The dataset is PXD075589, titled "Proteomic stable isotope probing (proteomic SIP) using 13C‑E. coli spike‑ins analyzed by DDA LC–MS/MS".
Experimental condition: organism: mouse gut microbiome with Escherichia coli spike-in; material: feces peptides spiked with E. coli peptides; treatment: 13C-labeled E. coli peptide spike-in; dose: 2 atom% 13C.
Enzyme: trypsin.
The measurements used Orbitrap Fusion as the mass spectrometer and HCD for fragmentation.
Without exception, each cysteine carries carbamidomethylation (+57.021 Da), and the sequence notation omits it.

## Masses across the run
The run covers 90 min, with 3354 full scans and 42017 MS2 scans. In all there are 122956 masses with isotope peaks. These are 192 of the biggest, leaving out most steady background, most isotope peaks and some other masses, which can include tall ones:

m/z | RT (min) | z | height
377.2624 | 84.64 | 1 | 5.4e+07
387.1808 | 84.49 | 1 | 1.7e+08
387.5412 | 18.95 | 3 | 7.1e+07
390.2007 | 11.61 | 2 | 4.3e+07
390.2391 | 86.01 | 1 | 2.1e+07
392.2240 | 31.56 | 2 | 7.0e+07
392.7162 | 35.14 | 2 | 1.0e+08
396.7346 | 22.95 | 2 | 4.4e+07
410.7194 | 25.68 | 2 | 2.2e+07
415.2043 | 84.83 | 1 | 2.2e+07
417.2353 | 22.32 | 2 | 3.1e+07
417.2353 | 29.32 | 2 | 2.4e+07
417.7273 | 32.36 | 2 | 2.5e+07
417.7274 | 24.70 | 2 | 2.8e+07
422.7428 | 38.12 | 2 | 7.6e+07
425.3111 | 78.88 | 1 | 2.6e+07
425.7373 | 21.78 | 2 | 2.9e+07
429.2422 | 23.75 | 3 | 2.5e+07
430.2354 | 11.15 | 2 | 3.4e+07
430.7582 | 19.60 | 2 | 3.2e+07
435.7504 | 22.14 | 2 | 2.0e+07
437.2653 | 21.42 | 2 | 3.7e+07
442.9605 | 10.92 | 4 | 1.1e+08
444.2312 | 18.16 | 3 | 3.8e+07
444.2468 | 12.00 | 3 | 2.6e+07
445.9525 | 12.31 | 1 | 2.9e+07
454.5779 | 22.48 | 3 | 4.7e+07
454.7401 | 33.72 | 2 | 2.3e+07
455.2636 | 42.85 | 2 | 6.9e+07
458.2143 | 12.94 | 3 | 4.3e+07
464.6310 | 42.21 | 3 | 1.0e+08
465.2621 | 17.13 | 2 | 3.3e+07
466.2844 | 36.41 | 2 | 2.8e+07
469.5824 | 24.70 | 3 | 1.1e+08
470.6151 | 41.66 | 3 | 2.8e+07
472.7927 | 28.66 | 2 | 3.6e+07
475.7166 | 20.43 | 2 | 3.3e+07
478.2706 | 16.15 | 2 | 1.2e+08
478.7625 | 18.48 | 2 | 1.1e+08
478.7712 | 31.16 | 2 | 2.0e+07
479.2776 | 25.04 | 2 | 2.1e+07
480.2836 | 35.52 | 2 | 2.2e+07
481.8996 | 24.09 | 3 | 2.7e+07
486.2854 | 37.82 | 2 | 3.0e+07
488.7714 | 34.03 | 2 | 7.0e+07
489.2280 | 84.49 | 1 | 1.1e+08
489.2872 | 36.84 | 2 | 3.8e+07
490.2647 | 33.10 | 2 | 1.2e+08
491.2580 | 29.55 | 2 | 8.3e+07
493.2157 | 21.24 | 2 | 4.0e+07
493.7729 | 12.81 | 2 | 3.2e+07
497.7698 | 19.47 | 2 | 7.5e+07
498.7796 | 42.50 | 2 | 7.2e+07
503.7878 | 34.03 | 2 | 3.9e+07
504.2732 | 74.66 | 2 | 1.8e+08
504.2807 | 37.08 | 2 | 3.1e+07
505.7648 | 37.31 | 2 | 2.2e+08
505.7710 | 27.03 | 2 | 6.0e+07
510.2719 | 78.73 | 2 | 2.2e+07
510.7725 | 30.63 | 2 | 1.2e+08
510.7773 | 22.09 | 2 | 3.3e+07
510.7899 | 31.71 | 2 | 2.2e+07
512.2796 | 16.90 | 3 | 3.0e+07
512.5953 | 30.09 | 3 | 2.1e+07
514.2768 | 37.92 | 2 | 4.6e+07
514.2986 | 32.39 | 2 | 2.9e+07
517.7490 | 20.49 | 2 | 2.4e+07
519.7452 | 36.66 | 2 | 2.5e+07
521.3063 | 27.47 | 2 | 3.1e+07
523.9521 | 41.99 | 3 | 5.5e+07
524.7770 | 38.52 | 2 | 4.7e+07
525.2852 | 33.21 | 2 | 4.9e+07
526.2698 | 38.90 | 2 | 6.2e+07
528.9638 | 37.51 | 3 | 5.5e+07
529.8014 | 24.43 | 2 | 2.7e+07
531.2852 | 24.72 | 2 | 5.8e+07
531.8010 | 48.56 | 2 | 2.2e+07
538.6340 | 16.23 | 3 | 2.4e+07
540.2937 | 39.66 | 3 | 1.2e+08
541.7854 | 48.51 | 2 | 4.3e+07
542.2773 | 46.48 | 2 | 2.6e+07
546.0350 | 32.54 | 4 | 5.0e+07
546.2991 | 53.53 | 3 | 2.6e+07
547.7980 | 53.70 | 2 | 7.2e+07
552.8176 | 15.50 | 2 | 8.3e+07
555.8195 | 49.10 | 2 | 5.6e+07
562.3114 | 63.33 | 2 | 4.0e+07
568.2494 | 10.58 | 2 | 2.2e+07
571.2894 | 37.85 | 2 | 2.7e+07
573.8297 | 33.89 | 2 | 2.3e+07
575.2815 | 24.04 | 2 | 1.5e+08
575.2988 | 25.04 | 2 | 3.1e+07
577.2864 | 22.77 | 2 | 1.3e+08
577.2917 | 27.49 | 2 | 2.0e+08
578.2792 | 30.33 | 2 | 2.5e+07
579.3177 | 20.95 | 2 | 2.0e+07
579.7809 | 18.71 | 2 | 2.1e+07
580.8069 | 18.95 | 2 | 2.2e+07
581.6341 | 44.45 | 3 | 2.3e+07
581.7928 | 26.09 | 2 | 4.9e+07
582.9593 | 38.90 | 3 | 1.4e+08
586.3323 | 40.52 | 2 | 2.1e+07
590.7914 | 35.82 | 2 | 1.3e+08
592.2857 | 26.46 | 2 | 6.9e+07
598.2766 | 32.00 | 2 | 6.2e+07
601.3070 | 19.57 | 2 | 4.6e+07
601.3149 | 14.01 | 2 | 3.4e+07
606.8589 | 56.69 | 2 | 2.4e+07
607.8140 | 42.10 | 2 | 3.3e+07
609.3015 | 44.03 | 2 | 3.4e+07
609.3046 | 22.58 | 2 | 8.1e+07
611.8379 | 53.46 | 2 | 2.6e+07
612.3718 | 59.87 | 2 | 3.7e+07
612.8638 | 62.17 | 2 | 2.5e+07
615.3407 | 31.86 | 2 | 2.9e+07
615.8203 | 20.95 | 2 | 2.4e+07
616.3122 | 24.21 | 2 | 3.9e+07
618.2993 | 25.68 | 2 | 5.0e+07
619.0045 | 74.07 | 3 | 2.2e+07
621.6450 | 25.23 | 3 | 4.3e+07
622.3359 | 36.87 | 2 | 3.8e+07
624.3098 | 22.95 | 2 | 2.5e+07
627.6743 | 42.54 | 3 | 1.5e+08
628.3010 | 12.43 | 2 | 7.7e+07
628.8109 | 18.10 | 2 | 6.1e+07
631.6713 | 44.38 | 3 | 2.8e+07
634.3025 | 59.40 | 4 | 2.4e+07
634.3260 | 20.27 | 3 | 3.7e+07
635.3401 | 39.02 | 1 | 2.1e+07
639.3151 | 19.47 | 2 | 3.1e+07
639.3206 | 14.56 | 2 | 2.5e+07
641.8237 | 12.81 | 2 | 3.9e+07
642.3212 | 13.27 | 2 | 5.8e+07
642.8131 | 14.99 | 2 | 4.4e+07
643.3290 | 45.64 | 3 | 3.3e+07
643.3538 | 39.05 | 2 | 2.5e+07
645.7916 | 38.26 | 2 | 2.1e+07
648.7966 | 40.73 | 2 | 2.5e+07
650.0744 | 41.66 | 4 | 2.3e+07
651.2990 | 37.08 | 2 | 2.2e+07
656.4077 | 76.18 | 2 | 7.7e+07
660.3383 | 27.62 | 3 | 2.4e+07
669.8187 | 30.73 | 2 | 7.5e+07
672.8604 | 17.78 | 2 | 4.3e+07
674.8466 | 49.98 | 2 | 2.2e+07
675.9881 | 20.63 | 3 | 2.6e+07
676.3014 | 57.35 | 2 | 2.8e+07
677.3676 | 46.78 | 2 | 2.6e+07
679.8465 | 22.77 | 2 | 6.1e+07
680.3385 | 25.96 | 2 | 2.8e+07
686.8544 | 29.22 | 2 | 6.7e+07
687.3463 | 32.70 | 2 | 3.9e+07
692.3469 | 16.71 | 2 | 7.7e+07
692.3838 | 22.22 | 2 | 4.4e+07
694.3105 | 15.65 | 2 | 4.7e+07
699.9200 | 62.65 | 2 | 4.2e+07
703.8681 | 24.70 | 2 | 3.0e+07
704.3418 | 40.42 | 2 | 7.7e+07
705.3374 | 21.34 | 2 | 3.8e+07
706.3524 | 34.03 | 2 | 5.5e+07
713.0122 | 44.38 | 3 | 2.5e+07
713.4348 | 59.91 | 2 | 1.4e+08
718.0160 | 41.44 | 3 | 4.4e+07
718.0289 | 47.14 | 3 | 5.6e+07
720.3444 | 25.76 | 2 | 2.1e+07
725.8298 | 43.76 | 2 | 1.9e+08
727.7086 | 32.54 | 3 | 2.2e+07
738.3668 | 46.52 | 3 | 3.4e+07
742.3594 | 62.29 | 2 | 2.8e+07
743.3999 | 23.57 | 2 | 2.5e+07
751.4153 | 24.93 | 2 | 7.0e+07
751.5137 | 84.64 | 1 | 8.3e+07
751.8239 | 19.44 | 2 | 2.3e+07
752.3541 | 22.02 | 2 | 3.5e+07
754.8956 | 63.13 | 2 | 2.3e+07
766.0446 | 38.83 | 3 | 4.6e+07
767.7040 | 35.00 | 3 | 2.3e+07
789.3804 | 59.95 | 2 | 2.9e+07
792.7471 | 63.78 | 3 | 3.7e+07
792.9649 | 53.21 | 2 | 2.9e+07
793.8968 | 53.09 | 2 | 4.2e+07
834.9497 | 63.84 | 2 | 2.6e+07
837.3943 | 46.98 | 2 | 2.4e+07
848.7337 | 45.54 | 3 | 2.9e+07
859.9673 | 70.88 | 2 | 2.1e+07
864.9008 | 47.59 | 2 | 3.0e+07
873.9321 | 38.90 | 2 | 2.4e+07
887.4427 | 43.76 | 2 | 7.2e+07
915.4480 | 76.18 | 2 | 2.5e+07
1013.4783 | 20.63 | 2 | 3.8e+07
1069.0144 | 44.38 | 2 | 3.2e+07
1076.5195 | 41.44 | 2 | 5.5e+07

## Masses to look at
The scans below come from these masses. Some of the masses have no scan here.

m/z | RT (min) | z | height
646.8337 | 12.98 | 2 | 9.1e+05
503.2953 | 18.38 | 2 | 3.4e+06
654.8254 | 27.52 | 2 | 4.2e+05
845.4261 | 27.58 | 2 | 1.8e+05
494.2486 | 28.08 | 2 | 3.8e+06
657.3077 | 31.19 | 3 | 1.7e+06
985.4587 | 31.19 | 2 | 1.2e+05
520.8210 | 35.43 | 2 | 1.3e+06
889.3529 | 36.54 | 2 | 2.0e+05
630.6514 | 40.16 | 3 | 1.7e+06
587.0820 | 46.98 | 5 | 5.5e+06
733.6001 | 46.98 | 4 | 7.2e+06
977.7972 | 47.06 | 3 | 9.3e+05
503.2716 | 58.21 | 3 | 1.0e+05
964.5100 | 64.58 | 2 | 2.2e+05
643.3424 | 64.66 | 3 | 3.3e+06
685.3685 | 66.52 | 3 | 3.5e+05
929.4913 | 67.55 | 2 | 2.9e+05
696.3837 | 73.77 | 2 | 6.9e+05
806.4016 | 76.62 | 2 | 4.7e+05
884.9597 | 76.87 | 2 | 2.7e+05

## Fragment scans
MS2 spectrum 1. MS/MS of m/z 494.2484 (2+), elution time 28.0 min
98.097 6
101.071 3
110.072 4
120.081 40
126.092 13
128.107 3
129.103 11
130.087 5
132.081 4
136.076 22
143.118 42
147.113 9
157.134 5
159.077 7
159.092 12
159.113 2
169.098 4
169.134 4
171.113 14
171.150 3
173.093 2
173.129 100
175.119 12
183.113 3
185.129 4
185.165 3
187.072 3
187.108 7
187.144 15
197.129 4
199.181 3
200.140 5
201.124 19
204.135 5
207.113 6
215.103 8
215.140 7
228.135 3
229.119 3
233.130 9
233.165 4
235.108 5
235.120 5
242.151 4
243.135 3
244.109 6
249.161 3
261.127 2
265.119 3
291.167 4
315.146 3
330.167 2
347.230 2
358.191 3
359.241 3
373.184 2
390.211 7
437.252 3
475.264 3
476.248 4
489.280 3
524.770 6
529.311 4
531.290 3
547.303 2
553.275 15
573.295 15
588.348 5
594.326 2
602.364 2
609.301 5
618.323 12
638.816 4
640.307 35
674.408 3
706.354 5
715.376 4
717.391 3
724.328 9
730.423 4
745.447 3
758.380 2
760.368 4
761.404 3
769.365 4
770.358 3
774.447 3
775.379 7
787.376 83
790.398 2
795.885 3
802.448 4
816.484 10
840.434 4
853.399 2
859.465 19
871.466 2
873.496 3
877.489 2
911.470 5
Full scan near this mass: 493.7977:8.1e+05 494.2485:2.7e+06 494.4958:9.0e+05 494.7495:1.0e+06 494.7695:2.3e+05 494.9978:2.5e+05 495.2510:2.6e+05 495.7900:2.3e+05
Best hit: LSYAYNTR
Certainty: very low
Explained peaks: 136.076: imm(Y); 173.129: a2; 175.119: y1; 183.113: b2-H2O; 201.124: b2; 373.184: y3-NH3; 390.211: y3; 553.275: y4; 769.365: y6-H2O; 787.376: y6

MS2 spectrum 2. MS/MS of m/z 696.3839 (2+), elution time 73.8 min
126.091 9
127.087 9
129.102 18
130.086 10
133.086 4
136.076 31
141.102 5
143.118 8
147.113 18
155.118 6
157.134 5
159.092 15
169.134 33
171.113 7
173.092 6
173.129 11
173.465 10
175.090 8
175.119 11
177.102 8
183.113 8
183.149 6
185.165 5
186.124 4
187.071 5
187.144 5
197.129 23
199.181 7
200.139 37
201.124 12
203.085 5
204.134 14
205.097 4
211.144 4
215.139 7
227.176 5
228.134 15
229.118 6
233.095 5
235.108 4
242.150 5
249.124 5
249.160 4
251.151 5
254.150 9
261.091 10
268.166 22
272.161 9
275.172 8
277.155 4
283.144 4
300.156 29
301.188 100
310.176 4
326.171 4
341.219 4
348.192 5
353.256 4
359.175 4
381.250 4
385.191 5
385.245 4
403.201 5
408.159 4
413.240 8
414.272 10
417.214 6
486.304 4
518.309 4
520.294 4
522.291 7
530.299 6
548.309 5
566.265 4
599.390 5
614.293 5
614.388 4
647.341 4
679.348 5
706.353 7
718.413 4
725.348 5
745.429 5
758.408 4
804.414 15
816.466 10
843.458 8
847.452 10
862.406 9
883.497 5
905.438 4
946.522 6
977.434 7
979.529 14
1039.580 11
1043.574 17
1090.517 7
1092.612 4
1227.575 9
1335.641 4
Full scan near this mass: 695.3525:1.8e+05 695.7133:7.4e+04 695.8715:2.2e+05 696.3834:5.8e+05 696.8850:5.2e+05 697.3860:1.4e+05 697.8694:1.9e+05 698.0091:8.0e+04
Best hit: ADILYAMSLIPGK
Certainty: very high
Explained peaks: 129.102: y1-H2O; 130.086: y1-NH3; 136.076: imm(Y); 147.113: y1; 186.124: y2-H2O; 187.071: b2; 204.134: y2; 268.166: int(IPG); 272.161: a3; 300.156: b3; 301.188: y3; 348.192: int(LYA); 381.250: int(LIPG); 385.245: a4; 403.201: int(AMSL); 413.240: b4; 414.272: y4; 614.388: y6; 647.341: b6; 745.429: y7; 816.466: y8; 979.529: y9; 1092.612: y10

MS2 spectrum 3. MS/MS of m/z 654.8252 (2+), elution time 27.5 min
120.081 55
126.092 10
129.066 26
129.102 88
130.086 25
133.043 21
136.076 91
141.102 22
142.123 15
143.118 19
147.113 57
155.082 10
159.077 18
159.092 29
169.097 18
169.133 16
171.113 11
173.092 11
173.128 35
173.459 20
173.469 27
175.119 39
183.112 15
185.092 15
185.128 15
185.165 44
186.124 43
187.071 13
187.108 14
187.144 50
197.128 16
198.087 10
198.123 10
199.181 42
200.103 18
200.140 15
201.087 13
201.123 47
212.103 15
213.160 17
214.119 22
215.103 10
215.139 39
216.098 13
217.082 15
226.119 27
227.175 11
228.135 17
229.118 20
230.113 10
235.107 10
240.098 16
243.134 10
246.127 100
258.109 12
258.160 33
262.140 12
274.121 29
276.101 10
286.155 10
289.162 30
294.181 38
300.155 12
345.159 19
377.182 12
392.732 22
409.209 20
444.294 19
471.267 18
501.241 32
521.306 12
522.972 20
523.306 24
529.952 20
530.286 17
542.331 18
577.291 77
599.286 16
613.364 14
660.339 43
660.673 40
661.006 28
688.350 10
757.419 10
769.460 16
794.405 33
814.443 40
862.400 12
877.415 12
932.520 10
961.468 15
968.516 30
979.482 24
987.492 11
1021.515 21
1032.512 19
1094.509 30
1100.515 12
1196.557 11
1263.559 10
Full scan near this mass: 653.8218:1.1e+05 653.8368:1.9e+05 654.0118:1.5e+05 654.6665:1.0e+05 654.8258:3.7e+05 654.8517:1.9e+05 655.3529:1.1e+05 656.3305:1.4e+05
Best hit: LTDGQGNTIDFK
Certainty: very high
Explained peaks: 120.081: imm(F); 129.102: y1-H2O; 130.086: y1-NH3; 147.113: y1; 187.144: a2; 197.128: b2-H2O; 215.139: b2; 294.181: y2; 409.209: y3; 794.405: y7; 961.468: y9-H2O; 979.482: y9; 1094.509: y10

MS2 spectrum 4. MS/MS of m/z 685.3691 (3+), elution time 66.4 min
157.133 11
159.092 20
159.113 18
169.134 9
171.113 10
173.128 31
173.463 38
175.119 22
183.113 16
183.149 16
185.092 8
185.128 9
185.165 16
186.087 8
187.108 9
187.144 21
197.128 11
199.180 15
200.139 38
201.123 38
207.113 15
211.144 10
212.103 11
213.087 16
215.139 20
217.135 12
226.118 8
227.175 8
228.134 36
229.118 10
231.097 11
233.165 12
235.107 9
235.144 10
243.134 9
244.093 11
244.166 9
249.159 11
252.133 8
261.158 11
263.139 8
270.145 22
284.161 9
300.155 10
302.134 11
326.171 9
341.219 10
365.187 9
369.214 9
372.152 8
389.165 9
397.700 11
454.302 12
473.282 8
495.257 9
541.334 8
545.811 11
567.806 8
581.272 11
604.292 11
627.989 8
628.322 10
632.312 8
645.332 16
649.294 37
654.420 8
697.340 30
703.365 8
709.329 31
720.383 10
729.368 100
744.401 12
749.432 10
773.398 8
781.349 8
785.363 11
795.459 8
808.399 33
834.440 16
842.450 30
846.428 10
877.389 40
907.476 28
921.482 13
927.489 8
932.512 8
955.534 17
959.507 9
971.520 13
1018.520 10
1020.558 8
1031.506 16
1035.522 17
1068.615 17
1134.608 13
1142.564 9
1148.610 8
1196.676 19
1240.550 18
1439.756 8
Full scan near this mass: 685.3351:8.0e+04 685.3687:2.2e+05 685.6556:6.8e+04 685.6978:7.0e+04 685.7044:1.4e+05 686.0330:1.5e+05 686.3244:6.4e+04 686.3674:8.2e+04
Best hit: LSSVDINEGALLLPHFNSK
Certainty: very high
Explained peaks: 173.128: a2; 183.113: b2-H2O; 201.123: b2; 270.145: b3-H2O; 302.134: int(SVD); 365.187: y6++; 369.214: b4-H2O; 372.152: int(NEGA); 389.165: int(SSVD); 495.257: y4; 632.312: y5; 720.383: y13++; 834.440: y15++; 842.450: y7; 927.489: y17++; 955.534: y8; 1068.615: y9; 1196.676: y11; 1439.756: y13

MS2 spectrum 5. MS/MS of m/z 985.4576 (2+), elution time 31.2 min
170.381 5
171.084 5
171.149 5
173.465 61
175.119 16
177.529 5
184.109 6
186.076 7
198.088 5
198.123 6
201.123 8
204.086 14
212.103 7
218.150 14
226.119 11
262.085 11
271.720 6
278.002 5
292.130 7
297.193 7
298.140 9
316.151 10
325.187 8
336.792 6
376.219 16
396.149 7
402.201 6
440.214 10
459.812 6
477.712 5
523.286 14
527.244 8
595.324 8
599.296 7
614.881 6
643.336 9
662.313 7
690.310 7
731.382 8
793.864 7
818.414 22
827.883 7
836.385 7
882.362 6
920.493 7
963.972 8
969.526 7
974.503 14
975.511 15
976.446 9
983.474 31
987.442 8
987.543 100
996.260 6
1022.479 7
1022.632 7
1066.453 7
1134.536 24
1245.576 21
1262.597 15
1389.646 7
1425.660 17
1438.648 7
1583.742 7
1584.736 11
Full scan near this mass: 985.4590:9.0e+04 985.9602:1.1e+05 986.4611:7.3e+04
Best hit: LSDAGTYQCGVSHAFGTAK
Certainty: very high
Explained peaks: 201.123: b2; 218.150: y2; 298.140: b3-H2O; 316.151: b3; 376.219: y4; 523.286: y5; 527.244: b6-H2O; 690.310: b7-H2O; 731.382: y7; 818.414: y8; 827.883: y16++; 836.385: b8; 974.503: y10; 975.511: y10 isotope; 976.446: p-H2O++; 1134.536: y11; 1245.576: y12-NH3; 1262.597: y12; 1425.660: y13; 1583.742: y15; 1584.736: y15 isotope

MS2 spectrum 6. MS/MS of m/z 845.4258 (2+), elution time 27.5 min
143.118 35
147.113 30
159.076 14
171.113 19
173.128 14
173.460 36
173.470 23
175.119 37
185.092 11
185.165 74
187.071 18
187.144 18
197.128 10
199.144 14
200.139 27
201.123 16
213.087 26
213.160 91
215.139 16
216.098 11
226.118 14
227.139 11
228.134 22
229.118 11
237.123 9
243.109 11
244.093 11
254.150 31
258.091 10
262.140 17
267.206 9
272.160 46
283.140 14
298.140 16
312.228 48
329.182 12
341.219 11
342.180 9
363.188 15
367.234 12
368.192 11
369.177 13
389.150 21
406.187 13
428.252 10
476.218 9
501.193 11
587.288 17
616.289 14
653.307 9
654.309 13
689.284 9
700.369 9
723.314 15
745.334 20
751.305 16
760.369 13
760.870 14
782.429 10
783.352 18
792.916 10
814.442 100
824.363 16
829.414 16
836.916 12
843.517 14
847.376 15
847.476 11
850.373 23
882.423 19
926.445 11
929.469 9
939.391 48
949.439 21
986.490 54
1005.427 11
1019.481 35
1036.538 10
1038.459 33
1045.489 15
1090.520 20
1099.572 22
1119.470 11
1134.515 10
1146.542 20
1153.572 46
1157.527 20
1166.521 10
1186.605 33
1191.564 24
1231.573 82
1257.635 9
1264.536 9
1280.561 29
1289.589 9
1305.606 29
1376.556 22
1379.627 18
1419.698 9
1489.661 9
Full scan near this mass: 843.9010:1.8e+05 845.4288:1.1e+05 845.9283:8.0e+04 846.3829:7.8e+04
Best hit: GITINTAHVEYQTDK
Certainty: very high
Explained peaks: 143.118: a2; 147.113: y1; 171.113: b2; 254.150: b3-H2O; 262.140: y2; 272.160: b3; 329.182: int(TIN); 363.188: y3; 367.234: b4-H2O; 653.307: y11++; 654.309: y5; 760.369: y13++; 760.870: y13++ isotope; 783.352: y6; 836.916: p-NH3++; 882.423: y7; 1019.481: y8; 1036.538: b10; 1090.520: y9; 1191.564: y10; 1305.606: y11

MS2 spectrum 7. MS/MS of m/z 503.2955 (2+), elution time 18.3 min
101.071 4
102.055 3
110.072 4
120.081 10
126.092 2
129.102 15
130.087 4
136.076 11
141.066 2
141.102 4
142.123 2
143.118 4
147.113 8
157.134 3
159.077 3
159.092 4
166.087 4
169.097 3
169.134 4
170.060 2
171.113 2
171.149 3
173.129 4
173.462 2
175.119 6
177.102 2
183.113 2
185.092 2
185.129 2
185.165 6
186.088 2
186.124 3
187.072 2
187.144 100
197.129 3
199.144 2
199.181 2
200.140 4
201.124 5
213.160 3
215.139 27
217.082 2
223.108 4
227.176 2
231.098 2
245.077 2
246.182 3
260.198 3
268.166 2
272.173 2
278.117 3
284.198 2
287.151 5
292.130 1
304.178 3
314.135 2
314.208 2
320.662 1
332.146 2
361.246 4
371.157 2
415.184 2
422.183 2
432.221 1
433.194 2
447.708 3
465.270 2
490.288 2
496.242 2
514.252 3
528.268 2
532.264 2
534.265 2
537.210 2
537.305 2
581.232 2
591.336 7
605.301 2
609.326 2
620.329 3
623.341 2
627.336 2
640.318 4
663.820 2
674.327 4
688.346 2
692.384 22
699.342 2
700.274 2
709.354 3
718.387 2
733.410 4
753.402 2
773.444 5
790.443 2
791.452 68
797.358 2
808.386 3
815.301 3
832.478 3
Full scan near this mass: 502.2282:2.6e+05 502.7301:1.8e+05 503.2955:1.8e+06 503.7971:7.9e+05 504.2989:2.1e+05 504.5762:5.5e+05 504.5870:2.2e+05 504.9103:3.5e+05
Best hit: TIVTTETIK
Certainty: very high
Explained peaks: 102.055: imm(E); 129.102: y1-H2O; 130.087: y1-NH3; 147.113: y1; 173.129: int(VT-CO); 183.113: int(VT-H2O); 185.165: int(IV-CO); 187.144: a2; 197.129: b2-H2O; 201.124: int(VT); 213.160: int(IV); 215.139: b2; 231.098: int(TE); 260.198: y2; 314.135: int(TTE-H2O); 314.208: b3; 332.146: int(TTE); 361.246: y3; 433.194: int(TTET); 490.288: y4; 591.336: y5; 627.336: b6-H2O; 692.384: y6; 773.444: y7-H2O; 791.452: y7

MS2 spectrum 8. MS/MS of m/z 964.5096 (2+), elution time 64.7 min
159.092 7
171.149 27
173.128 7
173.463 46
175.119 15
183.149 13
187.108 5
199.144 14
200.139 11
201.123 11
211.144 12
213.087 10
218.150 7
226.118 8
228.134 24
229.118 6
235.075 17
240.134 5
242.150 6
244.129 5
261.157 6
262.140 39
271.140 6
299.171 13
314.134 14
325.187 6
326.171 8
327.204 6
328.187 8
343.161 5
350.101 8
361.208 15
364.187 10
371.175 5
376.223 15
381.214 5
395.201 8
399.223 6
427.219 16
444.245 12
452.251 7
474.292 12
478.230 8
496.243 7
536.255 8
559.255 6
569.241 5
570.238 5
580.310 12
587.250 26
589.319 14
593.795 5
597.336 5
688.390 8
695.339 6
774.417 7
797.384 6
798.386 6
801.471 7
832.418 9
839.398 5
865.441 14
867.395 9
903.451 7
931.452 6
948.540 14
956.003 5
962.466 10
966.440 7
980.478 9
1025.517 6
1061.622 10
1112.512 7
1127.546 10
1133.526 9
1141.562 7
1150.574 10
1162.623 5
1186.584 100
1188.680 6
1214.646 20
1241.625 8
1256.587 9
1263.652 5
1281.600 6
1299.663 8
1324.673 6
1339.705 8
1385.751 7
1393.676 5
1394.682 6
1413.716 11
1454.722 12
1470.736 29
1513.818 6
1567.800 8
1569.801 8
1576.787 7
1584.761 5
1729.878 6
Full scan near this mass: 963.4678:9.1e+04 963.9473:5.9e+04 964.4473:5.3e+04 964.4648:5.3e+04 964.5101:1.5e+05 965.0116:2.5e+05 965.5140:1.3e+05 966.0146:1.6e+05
Best hit: VVSGGTDNHLFLVDLVDK
Certainty: very high
Explained peaks: 171.149: a2; 199.144: b2; 244.129: y2-H2O; 262.140: y2; 325.187: b4-H2O; 328.187: int(LVD); 361.208: y3; 474.292: y4; 589.319: y5; 688.390: y6; 801.471: y7; 839.398: a9; 865.441: y16++; 867.395: b9; 948.540: y8; 956.003: p-NH3++; 962.466: b10-H2O; 980.478: b10; 1061.622: y9; 1127.546: b11; 1339.705: b13; 1454.722: b14; 1567.800: b15; 1729.878: y16

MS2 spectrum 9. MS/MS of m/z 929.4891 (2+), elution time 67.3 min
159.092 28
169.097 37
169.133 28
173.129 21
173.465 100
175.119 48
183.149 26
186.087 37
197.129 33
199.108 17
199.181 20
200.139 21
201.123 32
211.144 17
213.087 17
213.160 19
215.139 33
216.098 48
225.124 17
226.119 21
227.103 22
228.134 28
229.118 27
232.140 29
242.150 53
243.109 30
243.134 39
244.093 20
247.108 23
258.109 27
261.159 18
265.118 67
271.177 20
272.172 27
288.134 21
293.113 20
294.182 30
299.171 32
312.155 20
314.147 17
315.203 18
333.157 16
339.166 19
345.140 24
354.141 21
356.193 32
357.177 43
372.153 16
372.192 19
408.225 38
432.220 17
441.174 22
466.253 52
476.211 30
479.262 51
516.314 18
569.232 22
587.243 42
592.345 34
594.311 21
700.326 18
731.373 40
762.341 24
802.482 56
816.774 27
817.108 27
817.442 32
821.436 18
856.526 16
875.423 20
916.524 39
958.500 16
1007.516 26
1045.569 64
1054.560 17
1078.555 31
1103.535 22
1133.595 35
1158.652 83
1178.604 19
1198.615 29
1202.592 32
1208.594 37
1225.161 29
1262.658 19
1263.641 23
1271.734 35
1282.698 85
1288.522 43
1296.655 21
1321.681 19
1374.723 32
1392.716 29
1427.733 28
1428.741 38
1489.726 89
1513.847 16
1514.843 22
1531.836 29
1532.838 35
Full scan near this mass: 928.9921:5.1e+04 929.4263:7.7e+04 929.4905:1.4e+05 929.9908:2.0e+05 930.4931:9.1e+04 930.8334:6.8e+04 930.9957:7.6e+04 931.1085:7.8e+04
Best hit: SGAEGGQIIENPILANFK
Certainty: very high
Explained peaks: 216.098: b3; 243.109: int(GGQ); 244.093: int(EGG); 258.109: int(GAE); 294.182: y2; 299.171: int(GQI); 333.157: int(ANF); 339.166: int(IEN-H2O); 345.140: b4; 356.193: int(GGQI); 357.177: int(IEN); 372.153: int(EGGQ); 408.225: y3; 441.174: b6-H2O; 479.262: y4; 569.232: b7-H2O; 587.243: b7; 592.345: y5; 700.326: b8; 802.482: y7; 916.524: y8; 1045.569: y9; 1158.652: y10; 1271.734: y11; 1513.847: y14; 1514.843: y14 isotope

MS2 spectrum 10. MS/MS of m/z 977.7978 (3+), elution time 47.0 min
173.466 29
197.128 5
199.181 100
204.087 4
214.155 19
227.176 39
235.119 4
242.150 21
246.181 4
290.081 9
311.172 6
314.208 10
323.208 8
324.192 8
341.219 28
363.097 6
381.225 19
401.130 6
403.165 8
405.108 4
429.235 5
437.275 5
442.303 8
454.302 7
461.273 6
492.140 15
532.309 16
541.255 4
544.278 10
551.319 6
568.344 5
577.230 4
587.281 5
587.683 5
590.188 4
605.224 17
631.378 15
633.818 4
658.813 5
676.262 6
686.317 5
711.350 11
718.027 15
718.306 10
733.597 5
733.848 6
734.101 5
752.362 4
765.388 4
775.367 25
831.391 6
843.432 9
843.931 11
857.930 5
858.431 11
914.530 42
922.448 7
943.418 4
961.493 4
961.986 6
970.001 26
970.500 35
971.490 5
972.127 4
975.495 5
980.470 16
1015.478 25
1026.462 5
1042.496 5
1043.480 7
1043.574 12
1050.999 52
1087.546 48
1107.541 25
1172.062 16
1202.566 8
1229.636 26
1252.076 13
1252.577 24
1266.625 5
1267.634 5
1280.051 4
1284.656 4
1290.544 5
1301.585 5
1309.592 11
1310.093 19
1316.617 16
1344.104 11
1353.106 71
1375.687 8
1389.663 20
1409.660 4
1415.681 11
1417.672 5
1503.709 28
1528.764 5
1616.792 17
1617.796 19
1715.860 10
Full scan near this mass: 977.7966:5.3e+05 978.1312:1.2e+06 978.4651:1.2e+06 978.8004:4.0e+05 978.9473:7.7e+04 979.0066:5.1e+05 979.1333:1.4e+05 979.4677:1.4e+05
Best hit: IISDCEIAADEWLVNDPSKPHCPHK
Certainty: very high
Explained peaks: 199.181: a2; 227.176: b2; 235.119: int(PH); 290.081: int(CE); 314.208: b3; 363.097: int(SDC); 381.225: y3; 403.165: int(CEI); 405.108: int(DCE); 429.235: b4; 492.140: int(SDCE); 541.255: y4; 544.278: y9++; 658.813: y11++; 718.306: b6; 775.367: y6; 831.391: b7; 857.930: y14++; 922.448: y15++; 972.127: p-NH3+++; 1015.478: y17++; 1050.999: y18++; 1087.546: y9; 1107.541: y19++; 1172.062: y20++; 1202.566: y10; 1252.076: y21++; 1252.577: y21++ isotope; 1309.592: y22++; 1310.093: y22++ isotope; 1316.617: y11; 1344.104: y23-H2O++; 1353.106: y23++; 1409.660: y24++; 1415.681: y12; 1528.764: y13

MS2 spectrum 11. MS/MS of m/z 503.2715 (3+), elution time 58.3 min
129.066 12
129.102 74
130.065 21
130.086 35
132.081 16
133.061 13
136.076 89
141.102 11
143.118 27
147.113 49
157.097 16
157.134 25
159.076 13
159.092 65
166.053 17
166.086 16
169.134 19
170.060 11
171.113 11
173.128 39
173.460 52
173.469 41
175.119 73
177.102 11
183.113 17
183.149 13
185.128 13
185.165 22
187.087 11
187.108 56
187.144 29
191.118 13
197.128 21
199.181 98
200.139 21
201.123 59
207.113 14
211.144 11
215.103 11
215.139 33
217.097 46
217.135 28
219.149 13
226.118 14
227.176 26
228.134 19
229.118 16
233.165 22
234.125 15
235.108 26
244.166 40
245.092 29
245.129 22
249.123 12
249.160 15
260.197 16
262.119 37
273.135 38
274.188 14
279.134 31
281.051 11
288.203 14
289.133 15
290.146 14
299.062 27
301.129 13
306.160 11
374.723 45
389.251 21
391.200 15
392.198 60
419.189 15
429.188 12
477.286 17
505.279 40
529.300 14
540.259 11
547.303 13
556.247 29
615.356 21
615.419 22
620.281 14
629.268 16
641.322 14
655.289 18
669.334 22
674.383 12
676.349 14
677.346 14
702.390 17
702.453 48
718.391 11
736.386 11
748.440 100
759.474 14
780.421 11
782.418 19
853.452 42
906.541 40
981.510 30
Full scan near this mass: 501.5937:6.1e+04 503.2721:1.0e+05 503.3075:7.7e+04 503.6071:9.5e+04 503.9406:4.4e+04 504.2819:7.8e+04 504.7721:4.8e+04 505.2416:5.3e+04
Best hit: IINWQALIHEDR
Certainty: very high
Explained peaks: 159.092: imm(W); 175.119: y1; 199.181: a2; 227.176: b2; 290.146: y2; 419.189: y3; 556.247: y4; 641.322: y10++; 669.334: y5; 782.418: y6; 853.452: y7; 981.510: y8

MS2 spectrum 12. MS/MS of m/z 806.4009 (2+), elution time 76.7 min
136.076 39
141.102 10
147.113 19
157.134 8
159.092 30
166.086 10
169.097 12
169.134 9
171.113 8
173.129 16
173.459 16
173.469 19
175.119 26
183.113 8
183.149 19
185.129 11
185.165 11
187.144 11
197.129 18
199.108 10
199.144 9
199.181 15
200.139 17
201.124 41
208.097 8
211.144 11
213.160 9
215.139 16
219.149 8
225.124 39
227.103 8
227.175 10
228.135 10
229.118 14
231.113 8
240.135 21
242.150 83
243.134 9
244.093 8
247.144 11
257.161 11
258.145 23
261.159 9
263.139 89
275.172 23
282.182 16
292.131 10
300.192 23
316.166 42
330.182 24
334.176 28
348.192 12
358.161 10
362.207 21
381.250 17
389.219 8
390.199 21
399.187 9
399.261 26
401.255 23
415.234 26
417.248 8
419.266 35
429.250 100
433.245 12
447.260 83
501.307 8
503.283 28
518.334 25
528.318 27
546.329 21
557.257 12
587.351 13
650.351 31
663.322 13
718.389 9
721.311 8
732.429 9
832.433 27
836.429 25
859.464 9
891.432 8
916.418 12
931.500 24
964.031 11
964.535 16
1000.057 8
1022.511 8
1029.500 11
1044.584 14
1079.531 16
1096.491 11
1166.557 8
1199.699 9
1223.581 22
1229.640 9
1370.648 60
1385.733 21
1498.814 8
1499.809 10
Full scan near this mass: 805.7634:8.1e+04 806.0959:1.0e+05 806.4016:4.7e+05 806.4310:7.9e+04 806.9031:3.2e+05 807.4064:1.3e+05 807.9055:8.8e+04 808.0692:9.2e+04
Best hit: IQFGSGWWFLDQK
Certainty: very high
Explained peaks: 147.113: y1; 159.092: imm(W); 225.124: b2-NH3; 242.150: b2; 257.161: y2-H2O; 258.145: y2-NH3; 275.172: y2; 292.131: int(FGS); 389.219: b3; 390.199: y3; 503.283: y4; 650.351: y5; 836.429: y6; 1022.511: y7; 1079.531: y8; 1166.557: y9; 1223.581: y10; 1370.648: y11

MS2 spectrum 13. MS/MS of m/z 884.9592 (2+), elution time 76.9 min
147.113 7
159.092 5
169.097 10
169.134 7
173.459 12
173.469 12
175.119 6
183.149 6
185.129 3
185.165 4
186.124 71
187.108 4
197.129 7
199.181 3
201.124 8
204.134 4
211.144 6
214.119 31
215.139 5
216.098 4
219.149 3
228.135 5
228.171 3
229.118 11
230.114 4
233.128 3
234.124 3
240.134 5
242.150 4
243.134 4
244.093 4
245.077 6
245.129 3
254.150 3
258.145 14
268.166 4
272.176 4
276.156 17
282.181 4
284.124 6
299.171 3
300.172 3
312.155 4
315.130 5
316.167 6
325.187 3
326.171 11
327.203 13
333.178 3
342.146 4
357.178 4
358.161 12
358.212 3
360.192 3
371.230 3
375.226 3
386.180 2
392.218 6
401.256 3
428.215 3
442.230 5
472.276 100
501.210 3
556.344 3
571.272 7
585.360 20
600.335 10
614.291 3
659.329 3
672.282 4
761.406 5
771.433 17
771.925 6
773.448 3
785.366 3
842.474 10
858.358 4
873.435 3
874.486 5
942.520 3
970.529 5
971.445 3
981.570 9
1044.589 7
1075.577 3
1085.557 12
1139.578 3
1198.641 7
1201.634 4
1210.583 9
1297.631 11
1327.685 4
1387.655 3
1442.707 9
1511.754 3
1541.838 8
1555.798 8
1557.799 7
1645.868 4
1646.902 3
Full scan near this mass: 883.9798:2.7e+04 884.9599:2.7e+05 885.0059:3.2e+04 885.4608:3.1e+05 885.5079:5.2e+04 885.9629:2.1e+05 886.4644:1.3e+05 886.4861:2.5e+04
Best hit: NVLDELDQAWLPVEK
Certainty: very high
Explained peaks: 147.113: y1; 159.092: imm(W); 169.134: int(PV-CO); 183.149: int(LP-CO); 186.124: a2; 197.129: int(PV); 201.124: int(LD-CO); 211.144: int(LP); 214.119: b2; 215.139: int(EL-CO); 216.098: int(DQ-CO); 229.118: int(LD); 243.134: int(EL); 244.093: int(DQ); 245.077: int(DE); 258.145: y2-H2O; 272.176: int(WL-CO); 276.156: y2; 300.172: int(WL); 315.130: int(DQA); 326.171: int(PVE); 327.203: b3; 357.178: int(LDQ); 358.161: int(LDE); 375.226: y3; 386.180: int(QAW); 428.215: int(LDQA); 442.230: b4; 472.276: y4; 501.210: int(DQAW); 571.272: b5; 585.360: y5; 771.433: y6; 842.474: y7; 970.529: y8; 1085.557: y9; 1198.641: y10; 1297.631: b11; 1327.685: y11; 1442.707: y12; 1555.798: y13

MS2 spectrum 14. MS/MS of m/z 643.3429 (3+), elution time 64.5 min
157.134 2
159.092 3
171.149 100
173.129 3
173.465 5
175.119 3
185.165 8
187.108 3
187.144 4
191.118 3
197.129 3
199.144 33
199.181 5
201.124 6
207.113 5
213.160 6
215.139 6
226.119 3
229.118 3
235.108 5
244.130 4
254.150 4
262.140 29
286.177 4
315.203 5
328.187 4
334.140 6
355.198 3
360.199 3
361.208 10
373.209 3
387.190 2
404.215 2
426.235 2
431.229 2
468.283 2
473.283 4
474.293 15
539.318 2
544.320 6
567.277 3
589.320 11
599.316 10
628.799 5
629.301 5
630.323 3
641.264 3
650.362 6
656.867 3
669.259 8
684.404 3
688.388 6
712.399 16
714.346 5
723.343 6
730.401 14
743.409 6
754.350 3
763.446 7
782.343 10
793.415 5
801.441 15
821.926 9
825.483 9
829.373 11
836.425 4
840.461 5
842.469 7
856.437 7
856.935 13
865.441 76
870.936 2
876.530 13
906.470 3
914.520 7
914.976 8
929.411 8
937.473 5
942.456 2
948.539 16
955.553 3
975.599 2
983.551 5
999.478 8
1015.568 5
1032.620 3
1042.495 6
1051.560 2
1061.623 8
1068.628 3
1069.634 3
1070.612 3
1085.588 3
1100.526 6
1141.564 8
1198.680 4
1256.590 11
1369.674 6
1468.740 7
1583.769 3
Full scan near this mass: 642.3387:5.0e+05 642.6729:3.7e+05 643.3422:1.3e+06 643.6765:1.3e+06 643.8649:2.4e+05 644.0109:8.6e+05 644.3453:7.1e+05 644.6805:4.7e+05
The same neutral mass as scan 8, in a different charge state and at about the same time. Recurring here: scan 8's y2, y3, y4, y5, y6, y8, y9 and y16++.
Best hit: VVSGGTDNHLFLVDLVDK
Certainty: very high
Explained peaks: 171.149: a2; 185.165: int(LV-CO); 187.108: int(VS); 199.144: b2; 201.124: int(DL-CO); 213.160: int(LV); 229.118: int(DL); 244.130: y2-H2O; 262.140: y2; 286.177: b3; 328.187: int(LVD); 361.208: y3; 474.293: y4; 589.320: y5; 656.867: y11++; 688.388: y6; 793.415: y14++; 821.926: y15++; 856.437: y16-H2O++; 856.935: y16-NH3++; 865.441: y16++; 906.470: y17-NH3++; 914.976: y17++; 948.539: y8; 1061.623: y9; 1198.680: y10

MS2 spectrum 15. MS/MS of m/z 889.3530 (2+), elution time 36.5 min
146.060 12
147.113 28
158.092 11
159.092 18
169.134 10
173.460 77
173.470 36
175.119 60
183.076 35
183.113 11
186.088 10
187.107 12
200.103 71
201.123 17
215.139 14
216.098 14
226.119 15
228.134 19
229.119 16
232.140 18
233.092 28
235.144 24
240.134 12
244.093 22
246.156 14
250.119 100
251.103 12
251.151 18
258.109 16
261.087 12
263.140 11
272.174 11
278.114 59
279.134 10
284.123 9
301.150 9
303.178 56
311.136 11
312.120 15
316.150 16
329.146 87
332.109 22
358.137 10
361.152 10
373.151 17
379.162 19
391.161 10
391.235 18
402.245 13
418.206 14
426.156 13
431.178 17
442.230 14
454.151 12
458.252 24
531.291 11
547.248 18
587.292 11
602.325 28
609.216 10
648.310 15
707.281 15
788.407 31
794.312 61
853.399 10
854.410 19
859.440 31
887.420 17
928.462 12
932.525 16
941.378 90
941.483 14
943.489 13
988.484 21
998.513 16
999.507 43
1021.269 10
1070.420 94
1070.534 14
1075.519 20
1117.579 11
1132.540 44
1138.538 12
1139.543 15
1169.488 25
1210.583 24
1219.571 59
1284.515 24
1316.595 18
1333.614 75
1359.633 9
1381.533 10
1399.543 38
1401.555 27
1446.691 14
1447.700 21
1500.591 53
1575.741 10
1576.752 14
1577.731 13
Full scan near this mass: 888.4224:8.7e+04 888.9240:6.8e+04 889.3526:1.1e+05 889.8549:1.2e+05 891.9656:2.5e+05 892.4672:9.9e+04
Best hit: NYTDDVEFSCEDAGR
Certainty: very high
Explained peaks: 158.092: y1-NH3; 175.119: y1; 232.140: y2; 244.093: int(DAG); 250.119: a2; 261.087: b2-NH3; 278.114: b2; 303.178: y3; 332.109: int(TDD); 361.152: b3-H2O; 379.162: b3; 418.206: y4; 431.178: int(TDDV); 547.248: y5; 609.216: b5; 707.281: y6; 794.312: y7; 941.378: y8; 1070.420: y9; 1169.488: y10; 1284.515: y11; 1381.533: y12-H2O; 1399.543: y12; 1500.591: y13
Apparently also in the isolation window: AQEINSGSEAWAEVQR [z=2] - 200.103: b2; 329.146: b3; 402.245: y3; 442.230: b4; 531.291: y4; 602.325: y5; 788.407: y6; 859.440: y7; 988.484: y8; 1075.519: y9; 1132.540: y10; 1219.571: y11; 1333.614: y12; 1446.691: y13; 1575.741: y14

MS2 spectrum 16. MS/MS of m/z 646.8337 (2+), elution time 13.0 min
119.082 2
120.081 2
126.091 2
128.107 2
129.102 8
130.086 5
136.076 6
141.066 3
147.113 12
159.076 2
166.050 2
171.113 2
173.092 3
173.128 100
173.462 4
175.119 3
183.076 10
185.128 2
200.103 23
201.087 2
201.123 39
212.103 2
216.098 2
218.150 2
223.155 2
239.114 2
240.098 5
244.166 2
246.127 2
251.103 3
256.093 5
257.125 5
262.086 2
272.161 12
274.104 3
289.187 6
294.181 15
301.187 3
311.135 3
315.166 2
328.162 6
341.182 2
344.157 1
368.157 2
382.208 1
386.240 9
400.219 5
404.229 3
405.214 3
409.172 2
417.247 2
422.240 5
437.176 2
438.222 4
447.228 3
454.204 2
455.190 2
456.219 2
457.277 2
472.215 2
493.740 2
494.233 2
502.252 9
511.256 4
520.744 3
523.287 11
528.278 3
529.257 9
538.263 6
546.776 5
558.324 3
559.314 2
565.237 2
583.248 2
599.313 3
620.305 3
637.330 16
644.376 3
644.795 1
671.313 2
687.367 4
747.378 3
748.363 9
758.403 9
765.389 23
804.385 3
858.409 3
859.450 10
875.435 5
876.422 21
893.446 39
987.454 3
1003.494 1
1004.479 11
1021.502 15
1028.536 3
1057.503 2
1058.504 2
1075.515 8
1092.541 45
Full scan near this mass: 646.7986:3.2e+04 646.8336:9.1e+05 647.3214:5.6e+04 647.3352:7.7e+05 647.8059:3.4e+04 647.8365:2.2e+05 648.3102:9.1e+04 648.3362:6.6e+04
Best hit: SIAQQQNTQFK
Certainty: very high
Explained peaks: 120.081: imm(F); 129.102: y1-H2O; 130.086: y1-NH3; 147.113: y1; 173.128: a2; 185.128: int(IA); 200.103: int(AQ); 201.123: b2; 216.098: int(NT); 244.166: a3; 257.125: int(QQ); 272.161: b3; 294.181: y2; 328.162: int(AQQ); 344.157: int(QNT); 382.208: b4-H2O; 400.219: b4; 404.229: y3-H2O; 405.214: y3-NH3; 422.240: y3; 438.222: y7-H2O++; 447.228: y7++; 456.219: int(AQQQ); 472.215: int(QQNT); 502.252: y8-H2O++; 511.256: y8++; 523.287: y4; 528.278: b5; 538.263: y9-NH3++; 546.776: y9++; 620.305: y5-NH3; 637.330: y5; 747.378: y6-H2O; 748.363: y6-NH3; 765.389: y6; 875.435: y7-H2O; 876.422: y7-NH3; 893.446: y7; 1003.494: y8-H2O; 1004.479: y8-NH3; 1021.502: y8; 1075.515: y9-NH3; 1092.541: y9

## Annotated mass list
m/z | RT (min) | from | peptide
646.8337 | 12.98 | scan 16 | SIAQQQNTQFK
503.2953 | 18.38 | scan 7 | TIVTTETIK
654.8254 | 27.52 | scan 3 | LTDGQGNTIDFK
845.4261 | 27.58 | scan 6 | GITINTAHVEYQTDK
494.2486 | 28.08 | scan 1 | LSYAYNTR (only a guess)
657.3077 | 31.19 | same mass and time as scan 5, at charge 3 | LSDAGTYQCGVSHAFGTAK
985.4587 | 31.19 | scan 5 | LSDAGTYQCGVSHAFGTAK
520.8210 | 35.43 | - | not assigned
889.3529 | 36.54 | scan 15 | NYTDDVEFSCEDAGR
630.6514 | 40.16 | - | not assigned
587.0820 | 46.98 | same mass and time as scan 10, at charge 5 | IISDCEIAADEWLVNDPSKPHCPHK
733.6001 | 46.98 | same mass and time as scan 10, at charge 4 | IISDCEIAADEWLVNDPSKPHCPHK
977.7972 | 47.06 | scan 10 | IISDCEIAADEWLVNDPSKPHCPHK
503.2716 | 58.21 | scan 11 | IINWQALIHEDR
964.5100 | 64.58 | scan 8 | VVSGGTDNHLFLVDLVDK
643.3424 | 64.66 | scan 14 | VVSGGTDNHLFLVDLVDK
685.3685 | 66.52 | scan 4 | LSSVDINEGALLLPHFNSK
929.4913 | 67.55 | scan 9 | SGAEGGQIIENPILANFK
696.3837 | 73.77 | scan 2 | ADILYAMSLIPGK
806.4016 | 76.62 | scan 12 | IQFGSGWWFLDQK
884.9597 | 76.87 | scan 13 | NVLDELDQAWLPVEK